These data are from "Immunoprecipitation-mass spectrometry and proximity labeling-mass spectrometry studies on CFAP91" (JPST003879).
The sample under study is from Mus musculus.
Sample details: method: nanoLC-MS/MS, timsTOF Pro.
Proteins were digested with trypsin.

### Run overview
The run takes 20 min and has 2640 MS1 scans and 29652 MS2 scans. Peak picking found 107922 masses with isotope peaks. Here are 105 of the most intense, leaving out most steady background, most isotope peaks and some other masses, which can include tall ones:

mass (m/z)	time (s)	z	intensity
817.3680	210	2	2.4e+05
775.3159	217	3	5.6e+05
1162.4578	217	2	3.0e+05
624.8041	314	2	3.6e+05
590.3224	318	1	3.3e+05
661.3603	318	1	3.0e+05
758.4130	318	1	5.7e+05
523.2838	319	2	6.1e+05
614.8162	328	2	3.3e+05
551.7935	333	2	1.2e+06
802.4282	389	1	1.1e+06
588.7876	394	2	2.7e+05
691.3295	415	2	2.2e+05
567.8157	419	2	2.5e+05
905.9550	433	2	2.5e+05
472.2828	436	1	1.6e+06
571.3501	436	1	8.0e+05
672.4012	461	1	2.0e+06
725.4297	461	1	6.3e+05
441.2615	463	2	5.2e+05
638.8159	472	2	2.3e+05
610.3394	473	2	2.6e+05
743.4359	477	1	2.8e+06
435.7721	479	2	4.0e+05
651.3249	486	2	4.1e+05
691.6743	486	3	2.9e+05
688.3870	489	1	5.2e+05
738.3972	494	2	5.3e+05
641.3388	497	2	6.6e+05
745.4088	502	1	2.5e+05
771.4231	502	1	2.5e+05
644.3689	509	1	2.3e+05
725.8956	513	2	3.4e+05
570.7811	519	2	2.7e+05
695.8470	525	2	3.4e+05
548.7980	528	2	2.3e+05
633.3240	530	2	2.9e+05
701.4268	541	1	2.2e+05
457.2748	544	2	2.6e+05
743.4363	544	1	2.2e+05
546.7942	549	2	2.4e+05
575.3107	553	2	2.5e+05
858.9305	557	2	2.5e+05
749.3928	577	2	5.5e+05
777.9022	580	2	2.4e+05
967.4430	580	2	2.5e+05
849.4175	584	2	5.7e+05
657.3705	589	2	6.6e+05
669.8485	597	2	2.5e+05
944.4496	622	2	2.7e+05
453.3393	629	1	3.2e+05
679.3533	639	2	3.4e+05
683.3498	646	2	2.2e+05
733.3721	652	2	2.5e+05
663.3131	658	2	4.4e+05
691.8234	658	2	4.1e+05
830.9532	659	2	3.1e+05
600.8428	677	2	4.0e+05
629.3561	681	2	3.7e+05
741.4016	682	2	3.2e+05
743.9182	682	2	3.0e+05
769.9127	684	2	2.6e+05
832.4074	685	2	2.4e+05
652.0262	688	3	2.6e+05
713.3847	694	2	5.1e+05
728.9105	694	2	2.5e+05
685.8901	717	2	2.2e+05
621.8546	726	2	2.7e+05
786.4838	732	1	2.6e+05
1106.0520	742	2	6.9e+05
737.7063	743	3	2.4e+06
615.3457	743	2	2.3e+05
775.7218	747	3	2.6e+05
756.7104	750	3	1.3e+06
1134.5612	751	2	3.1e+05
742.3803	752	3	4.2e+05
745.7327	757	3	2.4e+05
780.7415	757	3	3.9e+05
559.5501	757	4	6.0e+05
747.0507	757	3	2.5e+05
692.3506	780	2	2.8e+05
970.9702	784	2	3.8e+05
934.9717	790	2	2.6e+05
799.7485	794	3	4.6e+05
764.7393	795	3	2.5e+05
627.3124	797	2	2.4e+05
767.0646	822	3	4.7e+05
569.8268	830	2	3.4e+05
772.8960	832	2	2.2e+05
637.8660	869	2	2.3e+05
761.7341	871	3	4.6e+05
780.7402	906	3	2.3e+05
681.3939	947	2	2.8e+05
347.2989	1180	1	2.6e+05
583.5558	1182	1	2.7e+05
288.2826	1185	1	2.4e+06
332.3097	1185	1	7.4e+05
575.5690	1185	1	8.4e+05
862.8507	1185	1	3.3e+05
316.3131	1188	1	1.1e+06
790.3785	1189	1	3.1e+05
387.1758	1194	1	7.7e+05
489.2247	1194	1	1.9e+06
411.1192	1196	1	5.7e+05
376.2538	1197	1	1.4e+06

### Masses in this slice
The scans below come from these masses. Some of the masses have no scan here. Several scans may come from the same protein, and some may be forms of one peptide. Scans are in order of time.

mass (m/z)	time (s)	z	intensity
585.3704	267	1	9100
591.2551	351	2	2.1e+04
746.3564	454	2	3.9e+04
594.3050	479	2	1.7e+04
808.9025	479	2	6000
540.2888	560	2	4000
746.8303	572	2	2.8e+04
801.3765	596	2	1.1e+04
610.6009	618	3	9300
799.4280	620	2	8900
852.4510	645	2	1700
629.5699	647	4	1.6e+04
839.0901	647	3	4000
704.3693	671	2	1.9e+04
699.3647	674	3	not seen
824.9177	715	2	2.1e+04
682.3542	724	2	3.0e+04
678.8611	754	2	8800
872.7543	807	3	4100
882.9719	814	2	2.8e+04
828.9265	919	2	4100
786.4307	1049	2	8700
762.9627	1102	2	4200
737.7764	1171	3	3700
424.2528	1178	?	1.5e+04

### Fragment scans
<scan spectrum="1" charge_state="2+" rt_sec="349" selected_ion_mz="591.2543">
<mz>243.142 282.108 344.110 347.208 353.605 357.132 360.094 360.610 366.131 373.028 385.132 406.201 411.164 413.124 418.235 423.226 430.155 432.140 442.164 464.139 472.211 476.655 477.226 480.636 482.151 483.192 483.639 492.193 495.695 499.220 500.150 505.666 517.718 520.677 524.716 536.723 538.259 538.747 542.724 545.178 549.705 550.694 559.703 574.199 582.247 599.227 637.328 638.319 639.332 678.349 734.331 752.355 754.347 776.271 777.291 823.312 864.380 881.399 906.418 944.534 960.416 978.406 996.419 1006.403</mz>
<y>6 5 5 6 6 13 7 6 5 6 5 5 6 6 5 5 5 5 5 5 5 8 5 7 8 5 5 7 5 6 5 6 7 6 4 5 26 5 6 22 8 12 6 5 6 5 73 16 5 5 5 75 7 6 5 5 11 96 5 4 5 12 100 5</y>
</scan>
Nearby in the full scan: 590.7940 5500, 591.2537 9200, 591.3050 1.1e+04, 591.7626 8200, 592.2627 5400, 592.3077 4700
Top hit: [Carbamidomethyl]-GADEDVDTFR (moderate)
Assigned peaks: y4 at 538.259; y5 at 637.328; y6 at 752.355; y7 at 881.399; y8 at 996.419; b4 at 430.155; b5 at 545.178; y8-H2O at 978.406; prec-H2O++ at 582.247

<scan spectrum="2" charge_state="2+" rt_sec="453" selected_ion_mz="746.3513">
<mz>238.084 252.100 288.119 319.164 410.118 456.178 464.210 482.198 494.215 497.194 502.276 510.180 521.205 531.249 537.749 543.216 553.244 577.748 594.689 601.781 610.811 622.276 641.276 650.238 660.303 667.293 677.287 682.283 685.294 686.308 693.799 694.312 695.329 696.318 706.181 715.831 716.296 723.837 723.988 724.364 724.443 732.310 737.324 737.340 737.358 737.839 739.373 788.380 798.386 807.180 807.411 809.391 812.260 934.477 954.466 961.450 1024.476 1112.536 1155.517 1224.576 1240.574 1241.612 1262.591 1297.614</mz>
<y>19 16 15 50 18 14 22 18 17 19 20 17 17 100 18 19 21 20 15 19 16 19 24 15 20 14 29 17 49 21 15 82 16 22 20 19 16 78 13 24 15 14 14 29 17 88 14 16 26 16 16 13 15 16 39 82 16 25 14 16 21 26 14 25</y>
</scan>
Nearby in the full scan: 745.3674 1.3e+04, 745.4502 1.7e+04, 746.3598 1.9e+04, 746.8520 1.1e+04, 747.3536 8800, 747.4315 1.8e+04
Top hit: [Carbamidomethyl]-HGQGTFIYPDGSR (weak); or H[Carbamidomethyl]GQGTFIYPDGSR (very weak)
Assigned peaks, assuming the first: y5 at 531.249; y6 at 694.312; y8 at 954.466; y10 at 1112.536; y12 at 1297.614; b6 at 685.294; b7 at 798.386; b8 at 961.450; y6-NH3 at 677.287; b5-NH3 at 521.205; b6-H2O at 667.293; b10-H2O at 1155.517; prec-H2O++ at 737.340; prec-NH3++ at 737.839

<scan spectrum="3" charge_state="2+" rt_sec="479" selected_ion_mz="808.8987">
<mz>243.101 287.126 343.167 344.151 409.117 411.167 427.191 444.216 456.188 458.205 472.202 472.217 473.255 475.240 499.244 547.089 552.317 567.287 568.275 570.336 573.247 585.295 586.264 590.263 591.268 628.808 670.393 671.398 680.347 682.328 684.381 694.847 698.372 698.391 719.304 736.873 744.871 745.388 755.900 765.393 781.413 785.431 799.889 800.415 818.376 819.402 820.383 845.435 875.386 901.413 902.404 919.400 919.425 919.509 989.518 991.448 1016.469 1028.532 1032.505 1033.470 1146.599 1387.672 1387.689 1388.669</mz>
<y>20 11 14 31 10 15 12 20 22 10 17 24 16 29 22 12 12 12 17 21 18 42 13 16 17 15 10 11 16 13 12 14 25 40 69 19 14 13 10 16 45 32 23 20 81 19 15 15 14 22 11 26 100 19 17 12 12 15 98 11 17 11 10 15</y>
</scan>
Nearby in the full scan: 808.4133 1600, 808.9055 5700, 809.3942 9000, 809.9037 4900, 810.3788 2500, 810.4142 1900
Top hit: [Carbamidomethyl]-ATGGQIITVEDHYR (strong)
Assigned peaks: y3 at 475.240; y4 at 590.263; y5 at 719.304; y6 at 818.376; y7 at 919.425; y8 at 1032.505; y12 at 1387.689; y13++ at 744.871; b4 at 344.151; b5 at 472.217; b6 at 585.295; b7 at 698.391; y3-NH3 at 458.205; y4-NH3 at 573.247; y7-H2O at 901.413; y7-NH3 at 902.404; y10-NH3++ at 628.808; b6-H2O at 567.287; b6-NH3 at 568.275; b8-H2O at 781.413; a5 at 444.216; prec-H2O++ at 799.889

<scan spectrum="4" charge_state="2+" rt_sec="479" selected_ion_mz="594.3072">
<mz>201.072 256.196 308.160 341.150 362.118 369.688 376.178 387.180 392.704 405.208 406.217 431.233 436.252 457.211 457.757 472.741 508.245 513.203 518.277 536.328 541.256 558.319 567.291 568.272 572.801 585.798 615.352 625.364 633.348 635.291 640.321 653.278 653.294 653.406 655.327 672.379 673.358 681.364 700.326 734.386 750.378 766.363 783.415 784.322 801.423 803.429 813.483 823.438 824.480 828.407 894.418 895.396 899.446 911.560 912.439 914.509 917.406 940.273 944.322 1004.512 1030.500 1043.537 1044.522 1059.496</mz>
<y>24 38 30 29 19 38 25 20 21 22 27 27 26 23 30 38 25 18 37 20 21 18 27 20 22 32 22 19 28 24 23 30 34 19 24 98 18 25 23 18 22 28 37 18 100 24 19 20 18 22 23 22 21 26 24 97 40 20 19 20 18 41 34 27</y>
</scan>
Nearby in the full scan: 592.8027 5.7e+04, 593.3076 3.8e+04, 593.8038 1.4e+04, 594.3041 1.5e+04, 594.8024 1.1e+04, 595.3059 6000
Top hit: [Carbamidomethyl]-SEIEHLQFK (moderate); or SE[Carbamidomethyl]IEHLQFK (very weak)
Assigned peaks, assuming the first: y5 at 672.379; y6 at 801.423; y7 at 914.509; y7++ at 457.757; y8 at 1043.537; b5 at 653.294; b6 at 766.363; b7 at 894.418; y3-NH3 at 405.208; y6-H2O at 783.415; y6-NH3++ at 392.704; b5-H2O at 635.291; prec-NH3++ at 585.798

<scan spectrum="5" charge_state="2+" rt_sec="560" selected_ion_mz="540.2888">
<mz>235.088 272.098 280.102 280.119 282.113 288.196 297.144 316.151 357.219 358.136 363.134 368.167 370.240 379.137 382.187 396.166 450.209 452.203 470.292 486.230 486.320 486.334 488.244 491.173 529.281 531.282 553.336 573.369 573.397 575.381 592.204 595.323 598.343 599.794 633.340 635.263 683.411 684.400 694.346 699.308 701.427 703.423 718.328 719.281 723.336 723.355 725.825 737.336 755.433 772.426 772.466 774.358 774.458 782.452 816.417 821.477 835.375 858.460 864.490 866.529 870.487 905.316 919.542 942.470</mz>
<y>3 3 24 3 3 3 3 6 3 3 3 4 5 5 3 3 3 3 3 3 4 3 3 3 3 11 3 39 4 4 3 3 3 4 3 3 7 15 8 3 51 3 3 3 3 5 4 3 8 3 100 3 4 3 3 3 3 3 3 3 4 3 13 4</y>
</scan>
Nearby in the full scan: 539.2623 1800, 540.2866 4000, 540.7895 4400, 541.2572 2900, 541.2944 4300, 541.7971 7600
Top hit: C[Carbamidomethyl]FAQSVVLR (very strong)
Assigned peaks: y4 at 486.334; y5 at 573.369; y6 at 701.427; y7 at 772.466; y8 at 919.542; b3 at 379.137; y3-NH3 at 370.240; y6-H2O at 683.411; y6-NH3 at 684.400; y7-NH3 at 755.433; b7-H2O at 774.358; prec-H2O++ at 531.282

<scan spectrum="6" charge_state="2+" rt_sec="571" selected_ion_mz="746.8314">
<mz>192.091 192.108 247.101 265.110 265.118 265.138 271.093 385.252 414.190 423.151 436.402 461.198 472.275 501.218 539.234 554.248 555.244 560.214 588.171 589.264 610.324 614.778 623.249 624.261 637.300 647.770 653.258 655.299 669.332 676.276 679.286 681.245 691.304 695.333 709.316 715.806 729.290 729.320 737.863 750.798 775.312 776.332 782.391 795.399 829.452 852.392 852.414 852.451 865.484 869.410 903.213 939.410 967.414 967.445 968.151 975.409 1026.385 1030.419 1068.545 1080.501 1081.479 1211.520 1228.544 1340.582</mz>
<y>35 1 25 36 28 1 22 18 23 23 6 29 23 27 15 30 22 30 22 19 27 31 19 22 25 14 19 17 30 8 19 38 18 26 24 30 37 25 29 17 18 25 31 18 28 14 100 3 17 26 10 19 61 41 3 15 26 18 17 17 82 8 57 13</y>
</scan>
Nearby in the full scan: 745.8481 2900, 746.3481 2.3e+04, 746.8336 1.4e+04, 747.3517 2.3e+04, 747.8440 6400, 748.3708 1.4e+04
Top hit: YTFNDGLQYEDK (very strong)
Assigned peaks: y4 at 554.248; y6 at 795.399; y7 at 852.414; y8 at 967.445; y9 at 1081.479; y10 at 1228.544; y10++ at 614.778; b2 at 265.118; b8 at 939.410; y10-NH3 at 1211.520; b5-H2O at 623.249; b6-NH3 at 681.245

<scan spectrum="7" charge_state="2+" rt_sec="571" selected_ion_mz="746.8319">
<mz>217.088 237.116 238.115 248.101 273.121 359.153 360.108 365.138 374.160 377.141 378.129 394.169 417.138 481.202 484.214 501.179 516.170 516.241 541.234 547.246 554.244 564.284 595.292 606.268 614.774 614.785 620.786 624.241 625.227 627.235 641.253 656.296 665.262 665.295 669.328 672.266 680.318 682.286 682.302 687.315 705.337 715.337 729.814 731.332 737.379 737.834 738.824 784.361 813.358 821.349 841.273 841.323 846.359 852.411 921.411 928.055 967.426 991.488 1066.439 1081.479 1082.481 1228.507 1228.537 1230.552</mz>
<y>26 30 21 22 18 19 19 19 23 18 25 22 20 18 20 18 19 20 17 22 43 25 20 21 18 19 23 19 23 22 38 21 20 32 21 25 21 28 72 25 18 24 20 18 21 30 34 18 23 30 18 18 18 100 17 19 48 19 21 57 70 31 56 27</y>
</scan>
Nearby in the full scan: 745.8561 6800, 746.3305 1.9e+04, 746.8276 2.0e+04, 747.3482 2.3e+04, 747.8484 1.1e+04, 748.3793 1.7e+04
The same precursor as scan 6 and at about the same time. The peaks in common include scan 6's y4, y7, y8, y9, y10 and y10++.
Top hit: YTFNDGLQYEDK (very strong)
Assigned peaks: y4 at 554.244; y5 at 682.302; y7 at 852.411; y8 at 967.426; y8++ at 484.214; y9 at 1081.479; y9++ at 541.234; y10 at 1228.537; y10++ at 614.774; y11++ at 665.295; b5 at 641.253; y3-NH3 at 374.160; y5-NH3 at 665.262; y10-NH3++ at 606.268; y11-H2O++ at 656.296; b3-H2O at 394.169; b5-NH3 at 624.241; b8-H2O at 921.411; prec-H2O++ at 737.834; internal FND at 377.141; y9 13C at 1082.481

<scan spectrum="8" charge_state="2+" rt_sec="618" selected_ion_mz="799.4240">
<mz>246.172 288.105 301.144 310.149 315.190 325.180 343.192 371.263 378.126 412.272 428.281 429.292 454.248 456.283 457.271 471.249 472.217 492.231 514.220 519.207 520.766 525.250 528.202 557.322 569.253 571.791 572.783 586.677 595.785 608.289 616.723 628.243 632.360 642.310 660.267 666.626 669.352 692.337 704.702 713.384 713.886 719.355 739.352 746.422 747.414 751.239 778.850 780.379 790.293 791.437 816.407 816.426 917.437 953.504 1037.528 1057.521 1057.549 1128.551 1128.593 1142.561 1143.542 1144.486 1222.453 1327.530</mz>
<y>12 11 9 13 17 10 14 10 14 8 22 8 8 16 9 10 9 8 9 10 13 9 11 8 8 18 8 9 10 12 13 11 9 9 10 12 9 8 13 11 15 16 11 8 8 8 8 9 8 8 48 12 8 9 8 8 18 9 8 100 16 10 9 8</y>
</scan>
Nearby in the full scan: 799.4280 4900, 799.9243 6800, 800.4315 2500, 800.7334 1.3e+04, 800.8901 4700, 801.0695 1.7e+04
Top hit: TALGLPQTPQVEDTK (strong)
Assigned peaks: y4 at 492.231; y6 at 719.355; y7 at 816.407; y10 at 1142.561; y10++ at 571.791; y13++ at 713.384; b4 at 343.192; b5 at 456.283; internal PQVED at 569.253; y13++ 13C at 713.886

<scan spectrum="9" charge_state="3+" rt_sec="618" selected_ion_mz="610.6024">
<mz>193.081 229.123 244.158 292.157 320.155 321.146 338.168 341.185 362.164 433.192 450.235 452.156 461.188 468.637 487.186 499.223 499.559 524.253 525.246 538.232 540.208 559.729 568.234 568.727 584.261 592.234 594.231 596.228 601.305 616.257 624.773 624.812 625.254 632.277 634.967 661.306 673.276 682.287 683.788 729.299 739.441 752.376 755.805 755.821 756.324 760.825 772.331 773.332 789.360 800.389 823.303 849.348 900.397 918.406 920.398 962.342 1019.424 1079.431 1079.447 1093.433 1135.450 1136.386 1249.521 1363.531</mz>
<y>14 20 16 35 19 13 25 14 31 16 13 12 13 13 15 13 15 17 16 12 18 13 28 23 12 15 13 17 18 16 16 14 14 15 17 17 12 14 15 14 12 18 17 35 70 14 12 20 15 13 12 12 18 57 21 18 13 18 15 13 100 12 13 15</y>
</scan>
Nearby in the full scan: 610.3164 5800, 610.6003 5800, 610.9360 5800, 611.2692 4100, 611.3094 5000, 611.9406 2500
Top hit: [Carbamidomethyl]-YVFDIGC[Carbamidomethyl]EQHGEYR (moderate)
Assigned peaks: y4 at 524.253; y5 at 661.306; y6 at 789.360; y7 at 918.406; y9 at 1135.450; y9++ at 568.234; y10++ at 624.773; y12++ at 755.821; b2 at 320.155; b6 at 752.376; b11++ at 682.287; y6-NH3 at 772.331; y7-H2O at 900.397; y9-NH3++ at 559.729; y10-NH3++ at 616.257; b11-H2O++ at 673.276

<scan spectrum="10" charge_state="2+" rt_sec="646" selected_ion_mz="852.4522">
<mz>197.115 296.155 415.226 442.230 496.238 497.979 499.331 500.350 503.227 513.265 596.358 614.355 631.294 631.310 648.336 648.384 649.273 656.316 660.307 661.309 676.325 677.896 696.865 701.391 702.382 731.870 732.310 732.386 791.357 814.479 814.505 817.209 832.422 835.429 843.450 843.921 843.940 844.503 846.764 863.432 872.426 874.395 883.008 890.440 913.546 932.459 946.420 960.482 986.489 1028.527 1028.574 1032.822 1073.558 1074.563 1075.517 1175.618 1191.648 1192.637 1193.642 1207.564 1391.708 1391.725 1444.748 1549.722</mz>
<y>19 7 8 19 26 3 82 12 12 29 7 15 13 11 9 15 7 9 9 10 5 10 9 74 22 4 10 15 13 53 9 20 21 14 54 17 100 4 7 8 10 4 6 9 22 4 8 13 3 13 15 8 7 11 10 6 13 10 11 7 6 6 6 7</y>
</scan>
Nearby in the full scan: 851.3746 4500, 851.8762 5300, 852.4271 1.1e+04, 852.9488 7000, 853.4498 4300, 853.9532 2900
Top hit: QIAEAYDVLSDPVKR (very strong)
Assigned peaks: y4 at 499.331; y5 at 614.355; y6 at 701.391; y7 at 814.479; y8 at 913.546; y9 at 1028.574; y10 at 1191.648; y12 at 1391.708; y13++ at 731.870; b4 at 442.230; b5 at 513.265; b6 at 676.325; b7 at 791.357; b8 at 890.440; y5-H2O at 596.358; y13-H2O at 1444.748; b3-NH3 at 296.155; b5-NH3 at 496.238; b8-H2O at 872.426; b9-NH3 at 986.489; a6 at 648.336; prec-H2O++ at 843.450; prec-NH3++ at 843.940

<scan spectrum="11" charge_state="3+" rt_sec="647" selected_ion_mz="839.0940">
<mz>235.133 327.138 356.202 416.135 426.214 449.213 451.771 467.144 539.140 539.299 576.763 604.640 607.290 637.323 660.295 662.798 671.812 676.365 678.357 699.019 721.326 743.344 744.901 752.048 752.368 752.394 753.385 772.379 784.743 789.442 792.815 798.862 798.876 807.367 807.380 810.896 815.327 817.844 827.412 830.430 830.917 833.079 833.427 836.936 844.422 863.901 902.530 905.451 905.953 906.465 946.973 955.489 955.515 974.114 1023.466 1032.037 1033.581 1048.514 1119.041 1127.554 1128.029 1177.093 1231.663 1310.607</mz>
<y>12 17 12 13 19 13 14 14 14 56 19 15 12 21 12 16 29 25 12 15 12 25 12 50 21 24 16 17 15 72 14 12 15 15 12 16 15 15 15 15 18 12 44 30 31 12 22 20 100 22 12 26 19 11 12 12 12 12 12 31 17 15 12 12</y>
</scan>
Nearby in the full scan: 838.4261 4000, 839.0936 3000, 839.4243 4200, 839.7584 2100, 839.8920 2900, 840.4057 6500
Top hit: YVGTWVHGQQEGAAELIHLNHR (strong)
Assigned peaks: y3 at 426.214; y4 at 539.299; y5 at 676.365; y6 at 789.442; y7 at 902.530; y7++ at 451.771; y15++ at 836.936; y16++ at 905.451; b5 at 607.290; b12++ at 671.812; b15++ at 807.367; b16++ at 863.901; b12-H2O++ at 662.798; b15-NH3++ at 798.862; prec-H2O+++ at 833.079; prec-NH3+++ at 833.427

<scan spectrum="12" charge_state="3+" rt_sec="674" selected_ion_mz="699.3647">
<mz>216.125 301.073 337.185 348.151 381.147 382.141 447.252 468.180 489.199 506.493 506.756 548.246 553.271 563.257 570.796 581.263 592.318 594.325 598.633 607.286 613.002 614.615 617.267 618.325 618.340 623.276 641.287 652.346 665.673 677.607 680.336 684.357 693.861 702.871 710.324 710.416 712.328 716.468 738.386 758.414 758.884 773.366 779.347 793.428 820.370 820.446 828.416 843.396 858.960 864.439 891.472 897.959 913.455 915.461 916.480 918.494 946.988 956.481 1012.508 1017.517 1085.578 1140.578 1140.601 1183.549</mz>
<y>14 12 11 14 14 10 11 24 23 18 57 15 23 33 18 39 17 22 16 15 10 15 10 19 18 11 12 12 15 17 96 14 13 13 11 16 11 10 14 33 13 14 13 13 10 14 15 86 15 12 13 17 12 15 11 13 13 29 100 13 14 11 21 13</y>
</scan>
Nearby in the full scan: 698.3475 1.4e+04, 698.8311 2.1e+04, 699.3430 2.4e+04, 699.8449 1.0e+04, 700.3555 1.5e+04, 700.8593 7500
Top hit: [Carbamidomethyl]-GEHSIVYLKPSYAFGSVGK (moderate)
Assigned peaks: y5 at 447.252; y6 at 594.325; y8 at 828.416; y9 at 915.461; y10 at 1012.508; y10++ at 506.756; y11 at 1140.601; y11++ at 570.796; y14++ at 758.414; b3 at 381.147; b4 at 468.180; b5 at 581.263; b6 at 680.336; b7 at 843.396; b8 at 956.481; b17++ at 946.988; y12-H2O++ at 618.340; y17-NH3++ at 918.494; b5-H2O at 563.257; a5 at 553.271; internal PSYAFG at 623.276

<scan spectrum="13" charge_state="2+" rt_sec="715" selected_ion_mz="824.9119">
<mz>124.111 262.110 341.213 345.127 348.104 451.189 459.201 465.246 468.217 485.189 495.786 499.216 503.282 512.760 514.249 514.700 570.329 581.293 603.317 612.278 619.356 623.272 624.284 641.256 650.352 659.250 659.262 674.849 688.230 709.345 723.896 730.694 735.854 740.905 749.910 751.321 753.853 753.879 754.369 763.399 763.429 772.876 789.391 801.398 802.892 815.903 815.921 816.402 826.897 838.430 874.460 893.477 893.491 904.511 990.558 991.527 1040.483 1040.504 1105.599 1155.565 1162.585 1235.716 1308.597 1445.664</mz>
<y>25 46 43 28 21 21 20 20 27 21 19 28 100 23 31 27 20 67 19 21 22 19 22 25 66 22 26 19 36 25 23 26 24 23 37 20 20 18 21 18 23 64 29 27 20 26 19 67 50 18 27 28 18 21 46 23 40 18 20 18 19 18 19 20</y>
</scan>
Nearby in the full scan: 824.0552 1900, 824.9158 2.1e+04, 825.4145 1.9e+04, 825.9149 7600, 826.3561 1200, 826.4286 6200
Top hit: AAASGEGDVQLFDLQK (very strong)
Assigned peaks: y4 at 503.282; y5 at 650.352; y6 at 763.429; y8 at 990.558; y8++ at 495.786; y9 at 1105.599; y12++ at 674.849; y14++ at 753.879; y15++ at 789.391; b8 at 659.262; y7-NH3 at 874.460; y13-H2O++ at 709.345; b8-H2O at 641.256; prec-H2O++ at 815.903; prec-NH3++ at 816.402

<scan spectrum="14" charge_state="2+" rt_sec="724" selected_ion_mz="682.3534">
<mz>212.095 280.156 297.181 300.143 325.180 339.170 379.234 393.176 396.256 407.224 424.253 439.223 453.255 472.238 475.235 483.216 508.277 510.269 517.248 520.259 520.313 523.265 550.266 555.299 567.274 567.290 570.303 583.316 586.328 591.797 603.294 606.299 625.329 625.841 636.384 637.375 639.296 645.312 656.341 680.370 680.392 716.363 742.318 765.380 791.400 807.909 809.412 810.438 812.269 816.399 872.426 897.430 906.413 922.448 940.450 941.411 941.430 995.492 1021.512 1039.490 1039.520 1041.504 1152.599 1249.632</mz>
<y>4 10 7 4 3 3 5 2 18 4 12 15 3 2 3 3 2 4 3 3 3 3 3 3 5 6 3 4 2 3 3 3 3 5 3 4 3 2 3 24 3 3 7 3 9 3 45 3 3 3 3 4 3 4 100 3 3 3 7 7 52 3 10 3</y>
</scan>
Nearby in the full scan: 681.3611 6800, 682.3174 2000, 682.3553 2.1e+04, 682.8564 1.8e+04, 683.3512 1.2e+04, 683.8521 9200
Top hit: [Carbamidomethyl]-GPIVMELQTYR (strong)
Assigned peaks: y3 at 439.223; y4 at 567.290; y5 at 680.370; y6 at 809.412; y7 at 940.450; y8 at 1039.520; y8++ at 520.259; y9 at 1152.599; y10 at 1249.632; y10++ at 625.329; b3 at 325.180; b4 at 424.253; b5 at 555.299; y4-NH3 at 550.266; y6-H2O at 791.400; y7-H2O at 922.448; y8-H2O at 1021.512; a4 at 396.256; internal QTY at 393.176; internal ELQT at 472.238

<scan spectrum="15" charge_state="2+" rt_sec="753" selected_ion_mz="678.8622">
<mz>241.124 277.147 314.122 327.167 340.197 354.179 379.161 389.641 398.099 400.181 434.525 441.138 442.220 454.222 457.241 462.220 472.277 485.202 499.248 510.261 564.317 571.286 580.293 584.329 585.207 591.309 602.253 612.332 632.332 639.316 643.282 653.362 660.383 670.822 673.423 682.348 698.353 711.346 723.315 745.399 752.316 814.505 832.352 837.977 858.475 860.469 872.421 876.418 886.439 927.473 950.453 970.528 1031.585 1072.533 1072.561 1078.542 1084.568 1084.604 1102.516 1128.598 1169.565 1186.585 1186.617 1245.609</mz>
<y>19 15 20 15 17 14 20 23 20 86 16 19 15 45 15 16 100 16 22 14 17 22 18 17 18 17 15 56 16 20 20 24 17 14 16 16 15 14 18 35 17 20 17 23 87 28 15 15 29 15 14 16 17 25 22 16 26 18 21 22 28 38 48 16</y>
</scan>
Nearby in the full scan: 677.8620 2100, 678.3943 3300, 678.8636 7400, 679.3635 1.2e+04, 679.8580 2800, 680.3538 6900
Top hit: [Carbamidomethyl]-INDVIC[Carbamidomethyl]LPVEK (strong)
Assigned peaks: y4 at 472.277; y6 at 745.399; y7 at 858.475; y9 at 1072.561; y10 at 1186.617; b3 at 400.181; b4 at 499.248; b5 at 612.332; y10-NH3 at 1169.565

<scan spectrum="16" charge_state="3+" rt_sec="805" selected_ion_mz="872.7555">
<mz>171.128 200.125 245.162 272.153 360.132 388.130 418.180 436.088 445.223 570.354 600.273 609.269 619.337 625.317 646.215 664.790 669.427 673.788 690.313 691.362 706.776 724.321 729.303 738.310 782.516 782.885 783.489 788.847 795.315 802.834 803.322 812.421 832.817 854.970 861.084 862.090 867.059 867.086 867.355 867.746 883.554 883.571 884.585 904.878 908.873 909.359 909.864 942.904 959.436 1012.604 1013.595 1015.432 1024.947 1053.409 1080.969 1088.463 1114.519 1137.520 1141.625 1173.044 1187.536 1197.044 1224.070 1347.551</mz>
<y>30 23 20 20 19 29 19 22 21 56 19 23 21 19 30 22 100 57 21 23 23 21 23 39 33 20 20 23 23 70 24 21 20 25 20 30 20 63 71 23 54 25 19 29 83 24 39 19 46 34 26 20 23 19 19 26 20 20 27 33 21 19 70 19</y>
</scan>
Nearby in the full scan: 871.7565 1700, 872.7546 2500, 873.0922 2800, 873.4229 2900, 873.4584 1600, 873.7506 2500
Top hit: [Carbamidomethyl]-LTDTERGEEEEEEETLVNIVPK (weak)
Assigned peaks: y5 at 570.354; y6 at 669.427; y7 at 782.516; y8 at 883.554; y9 at 1012.604; y10 at 1141.625; y20++ at 1173.044; b8 at 959.436; b10++ at 609.269; b11++ at 673.788; b12++ at 738.310; b13++ at 802.834; b14++ at 867.355; b18++ at 1080.969; b19++ at 1137.520; y12-H2O++ at 691.362; b10-H2O++ at 600.273; b11-H2O++ at 664.790; b12-H2O++ at 729.303; b15-H2O++ at 908.873; b15-NH3++ at 909.359; b17-NH3++ at 1015.432; prec-NH3+++ at 867.086; b15-NH3++ 13C at 909.864

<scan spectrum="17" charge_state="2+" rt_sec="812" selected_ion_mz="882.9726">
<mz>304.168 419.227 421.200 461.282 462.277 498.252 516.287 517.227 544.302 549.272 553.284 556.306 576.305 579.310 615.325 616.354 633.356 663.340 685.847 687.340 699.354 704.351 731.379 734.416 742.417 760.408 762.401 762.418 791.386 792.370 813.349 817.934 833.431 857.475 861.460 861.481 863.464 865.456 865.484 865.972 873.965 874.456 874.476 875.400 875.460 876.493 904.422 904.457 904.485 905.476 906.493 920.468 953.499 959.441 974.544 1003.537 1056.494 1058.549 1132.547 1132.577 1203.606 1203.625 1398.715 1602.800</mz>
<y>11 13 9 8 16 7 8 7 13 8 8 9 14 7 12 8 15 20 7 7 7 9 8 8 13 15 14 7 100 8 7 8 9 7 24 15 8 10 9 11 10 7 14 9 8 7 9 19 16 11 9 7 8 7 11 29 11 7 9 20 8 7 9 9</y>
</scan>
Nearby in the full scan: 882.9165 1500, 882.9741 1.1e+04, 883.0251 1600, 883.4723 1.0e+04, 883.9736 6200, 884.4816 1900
Top hit: VFLTTAEVISQQVSDK (very strong)
Assigned peaks: y5 at 576.305; y6 at 704.351; y7 at 791.386; y8 at 904.485; y9 at 1003.537; y10 at 1132.577; y11 at 1203.625; y15++ at 833.431; b4 at 461.282; b6 at 633.356; b7 at 762.401; b8 at 861.481; b9 at 974.544; y6-NH3 at 687.340; b5-H2O at 544.302; prec-H2O++ at 873.965; prec-NH3++ at 874.456

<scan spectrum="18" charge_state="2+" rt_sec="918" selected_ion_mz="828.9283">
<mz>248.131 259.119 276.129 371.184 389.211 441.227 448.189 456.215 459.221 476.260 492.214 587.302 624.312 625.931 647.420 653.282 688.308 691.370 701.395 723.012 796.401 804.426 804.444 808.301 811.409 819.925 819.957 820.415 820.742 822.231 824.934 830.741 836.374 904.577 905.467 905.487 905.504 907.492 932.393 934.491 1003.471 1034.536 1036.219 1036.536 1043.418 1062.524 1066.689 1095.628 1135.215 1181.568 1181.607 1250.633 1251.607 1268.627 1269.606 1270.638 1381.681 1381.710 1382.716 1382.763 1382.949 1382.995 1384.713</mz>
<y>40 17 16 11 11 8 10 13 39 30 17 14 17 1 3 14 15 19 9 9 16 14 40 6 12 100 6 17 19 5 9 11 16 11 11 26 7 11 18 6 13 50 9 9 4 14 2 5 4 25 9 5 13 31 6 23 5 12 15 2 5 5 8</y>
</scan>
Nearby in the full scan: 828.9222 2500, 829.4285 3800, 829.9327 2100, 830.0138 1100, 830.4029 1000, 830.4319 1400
Top hit: QFLSFETNLTESIK (very strong)
Assigned peaks: y4 at 476.260; y7 at 804.444; y8 at 905.487; y9 at 1034.536; y10 at 1181.607; y11 at 1268.627; y12 at 1381.710; y12++ at 691.370; b2 at 276.129; b3 at 389.211; b10 at 1181.568; y11-H2O at 1250.633; y11-NH3 at 1251.607; b4-NH3 at 459.221; b7-NH3 at 836.374; b9-H2O at 1062.524; prec-H2O++ at 819.925; prec-NH3++ at 820.415; y12 13C at 1382.716

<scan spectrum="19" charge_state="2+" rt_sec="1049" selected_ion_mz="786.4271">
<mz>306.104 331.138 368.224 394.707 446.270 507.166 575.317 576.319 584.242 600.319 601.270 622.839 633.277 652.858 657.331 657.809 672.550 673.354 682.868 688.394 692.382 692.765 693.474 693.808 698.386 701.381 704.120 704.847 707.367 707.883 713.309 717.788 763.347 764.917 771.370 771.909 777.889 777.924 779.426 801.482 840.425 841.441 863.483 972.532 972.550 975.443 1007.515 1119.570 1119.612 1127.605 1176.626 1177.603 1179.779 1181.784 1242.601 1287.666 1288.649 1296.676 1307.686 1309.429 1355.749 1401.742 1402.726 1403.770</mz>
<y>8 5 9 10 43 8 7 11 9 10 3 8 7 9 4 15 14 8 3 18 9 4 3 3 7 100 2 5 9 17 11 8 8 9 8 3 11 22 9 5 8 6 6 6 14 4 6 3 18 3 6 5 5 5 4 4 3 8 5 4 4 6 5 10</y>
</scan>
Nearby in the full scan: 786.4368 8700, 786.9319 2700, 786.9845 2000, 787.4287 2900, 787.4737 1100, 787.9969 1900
Top hit: [Carbamidomethyl]-IPQGFGNLLEGLTR (strong)
Assigned peaks: y4 at 446.270; y5 at 575.317; y6 at 688.394; y7 at 801.482; y9 at 972.550; y10 at 1119.612; y11 at 1176.626; y12++ at 652.858; y13 at 1401.742; y13++ at 701.381; b5 at 600.319; b6 at 657.331; b7 at 771.370; b12 at 1296.676; y12-NH3 at 1287.666; y13-H2O++ at 692.382; a3 at 368.224; prec-NH3++ at 777.924; internal PQGFGN at 601.270

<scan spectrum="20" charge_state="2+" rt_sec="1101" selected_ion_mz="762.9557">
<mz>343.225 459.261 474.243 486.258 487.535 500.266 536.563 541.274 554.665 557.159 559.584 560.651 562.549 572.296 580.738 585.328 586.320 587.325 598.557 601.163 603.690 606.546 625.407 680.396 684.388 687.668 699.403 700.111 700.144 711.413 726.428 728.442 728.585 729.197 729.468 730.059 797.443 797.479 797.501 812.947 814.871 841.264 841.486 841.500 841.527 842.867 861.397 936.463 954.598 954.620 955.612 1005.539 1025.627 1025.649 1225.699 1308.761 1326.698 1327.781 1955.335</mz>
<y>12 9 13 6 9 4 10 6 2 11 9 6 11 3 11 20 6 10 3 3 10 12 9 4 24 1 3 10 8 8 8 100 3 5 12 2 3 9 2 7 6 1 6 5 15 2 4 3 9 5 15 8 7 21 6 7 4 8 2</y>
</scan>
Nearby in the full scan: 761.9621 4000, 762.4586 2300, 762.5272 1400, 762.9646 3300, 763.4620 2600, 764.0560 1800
Top hit: VVTAEAIIPFPLVR (strong)
Assigned peaks: y6 at 728.442; y7 at 841.527; y8 at 954.620; y9 at 1025.649; b5 at 500.266; b7 at 684.388; b8 at 797.479; y6-NH3 at 711.413; y12-H2O at 1308.761

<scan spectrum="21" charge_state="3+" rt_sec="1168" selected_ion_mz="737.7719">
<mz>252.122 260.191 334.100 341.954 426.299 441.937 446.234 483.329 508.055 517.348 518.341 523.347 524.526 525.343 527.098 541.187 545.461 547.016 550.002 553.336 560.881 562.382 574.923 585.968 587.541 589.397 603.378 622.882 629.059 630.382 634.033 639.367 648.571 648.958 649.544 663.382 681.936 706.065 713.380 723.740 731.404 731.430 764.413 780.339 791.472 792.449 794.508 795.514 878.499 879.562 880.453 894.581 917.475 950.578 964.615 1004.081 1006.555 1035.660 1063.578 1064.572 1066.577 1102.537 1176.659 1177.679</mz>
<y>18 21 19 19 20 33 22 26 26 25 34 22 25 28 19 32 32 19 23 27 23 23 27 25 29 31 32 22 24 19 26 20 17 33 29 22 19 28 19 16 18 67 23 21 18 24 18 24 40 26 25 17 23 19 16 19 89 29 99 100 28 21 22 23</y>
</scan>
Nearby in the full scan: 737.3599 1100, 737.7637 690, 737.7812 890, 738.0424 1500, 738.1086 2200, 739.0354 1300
Top hit: IKPTALIGVAAIGGAFTEQILK (strong)
Assigned peaks: y5 at 630.382; y6 at 731.430; y7 at 878.499; y9 at 1006.555; y10 at 1063.578; y11 at 1176.659; b8 at 794.508; b10 at 964.615; b11 at 1035.660; b11++ at 518.341; b13++ at 603.378; b17++ at 791.472; y4-H2O at 483.329; b14-H2O++ at 622.882; internal PTALIG at 553.336

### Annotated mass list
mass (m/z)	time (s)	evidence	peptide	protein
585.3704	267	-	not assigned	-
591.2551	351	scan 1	[Carbamidomethyl]-GADEDVDTFR (uncertain)	Rsph1, if the peptide is right
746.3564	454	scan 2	[Carbamidomethyl]-HGQGTFIYPDGSR (uncertain)	Rsph1, if the peptide is right
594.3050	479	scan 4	[Carbamidomethyl]-SEIEHLQFK (uncertain)	Bbs7, if the peptide is right
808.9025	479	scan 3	[Carbamidomethyl]-ATGGQIITVEDHYR	Tktl2
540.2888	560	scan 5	C[Carbamidomethyl]FAQSVVLR	Msto1
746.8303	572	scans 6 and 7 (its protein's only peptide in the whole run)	YTFNDGLQYEDK	Morn5 (rests on one peptide)
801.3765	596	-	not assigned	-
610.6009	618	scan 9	[Carbamidomethyl]-YVFDIGC[Carbamidomethyl]EQHGEYR (uncertain)	Rsph1, if the peptide is right
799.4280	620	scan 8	TALGLPQTPQVEDTK	Fsip2
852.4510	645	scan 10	QIAEAYDVLSDPVKR	Dnajb13
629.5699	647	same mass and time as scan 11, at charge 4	YVGTWVHGQQEGAAELIHLNHR	Rsph1
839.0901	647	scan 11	YVGTWVHGQQEGAAELIHLNHR	Rsph1
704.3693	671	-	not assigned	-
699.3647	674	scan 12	[Carbamidomethyl]-GEHSIVYLKPSYAFGSVGK (uncertain)	Fkbp4, if the peptide is right
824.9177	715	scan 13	AAASGEGDVQLFDLQK	Dync2i2
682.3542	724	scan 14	[Carbamidomethyl]-GPIVMELQTYR	Pdha2
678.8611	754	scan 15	[Carbamidomethyl]-INDVIC[Carbamidomethyl]LPVEK	Bbs7
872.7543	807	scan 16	[Carbamidomethyl]-LTDTERGEEEEEEETLVNIVPK (uncertain)	Rsph1, if the peptide is right
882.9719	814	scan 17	VFLTTAEVISQQVSDK	Me1
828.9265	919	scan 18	QFLSFETNLTESIK	Bbs7
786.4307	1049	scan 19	[Carbamidomethyl]-IPQGFGNLLEGLTR	Spa17
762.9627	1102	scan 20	VVTAEAIIPFPLVR	Msto1
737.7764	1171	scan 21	IKPTALIGVAAIGGAFTEQILK	Me1
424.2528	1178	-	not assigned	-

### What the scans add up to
- Scans 5 and 20: 2 peptides of Protein misato homolog 1 (Msto1, Q2YDW2). These scans cover residues 353-366 and 397-405 of its 556 residues.
- Scans 15 and 18: 2 peptides of BBSome complex member BBS7 (Bbs7, Q8K2G4). These scans cover residues 99-112 and 147-157 of its 715 residues. Scan 4 may belong here too.
- Scans 17 and 21: 2 peptides of NADP-dependent malic enzyme (Me1, P06801). These scans cover residues 371-392 and 477-492 of its 572 residues.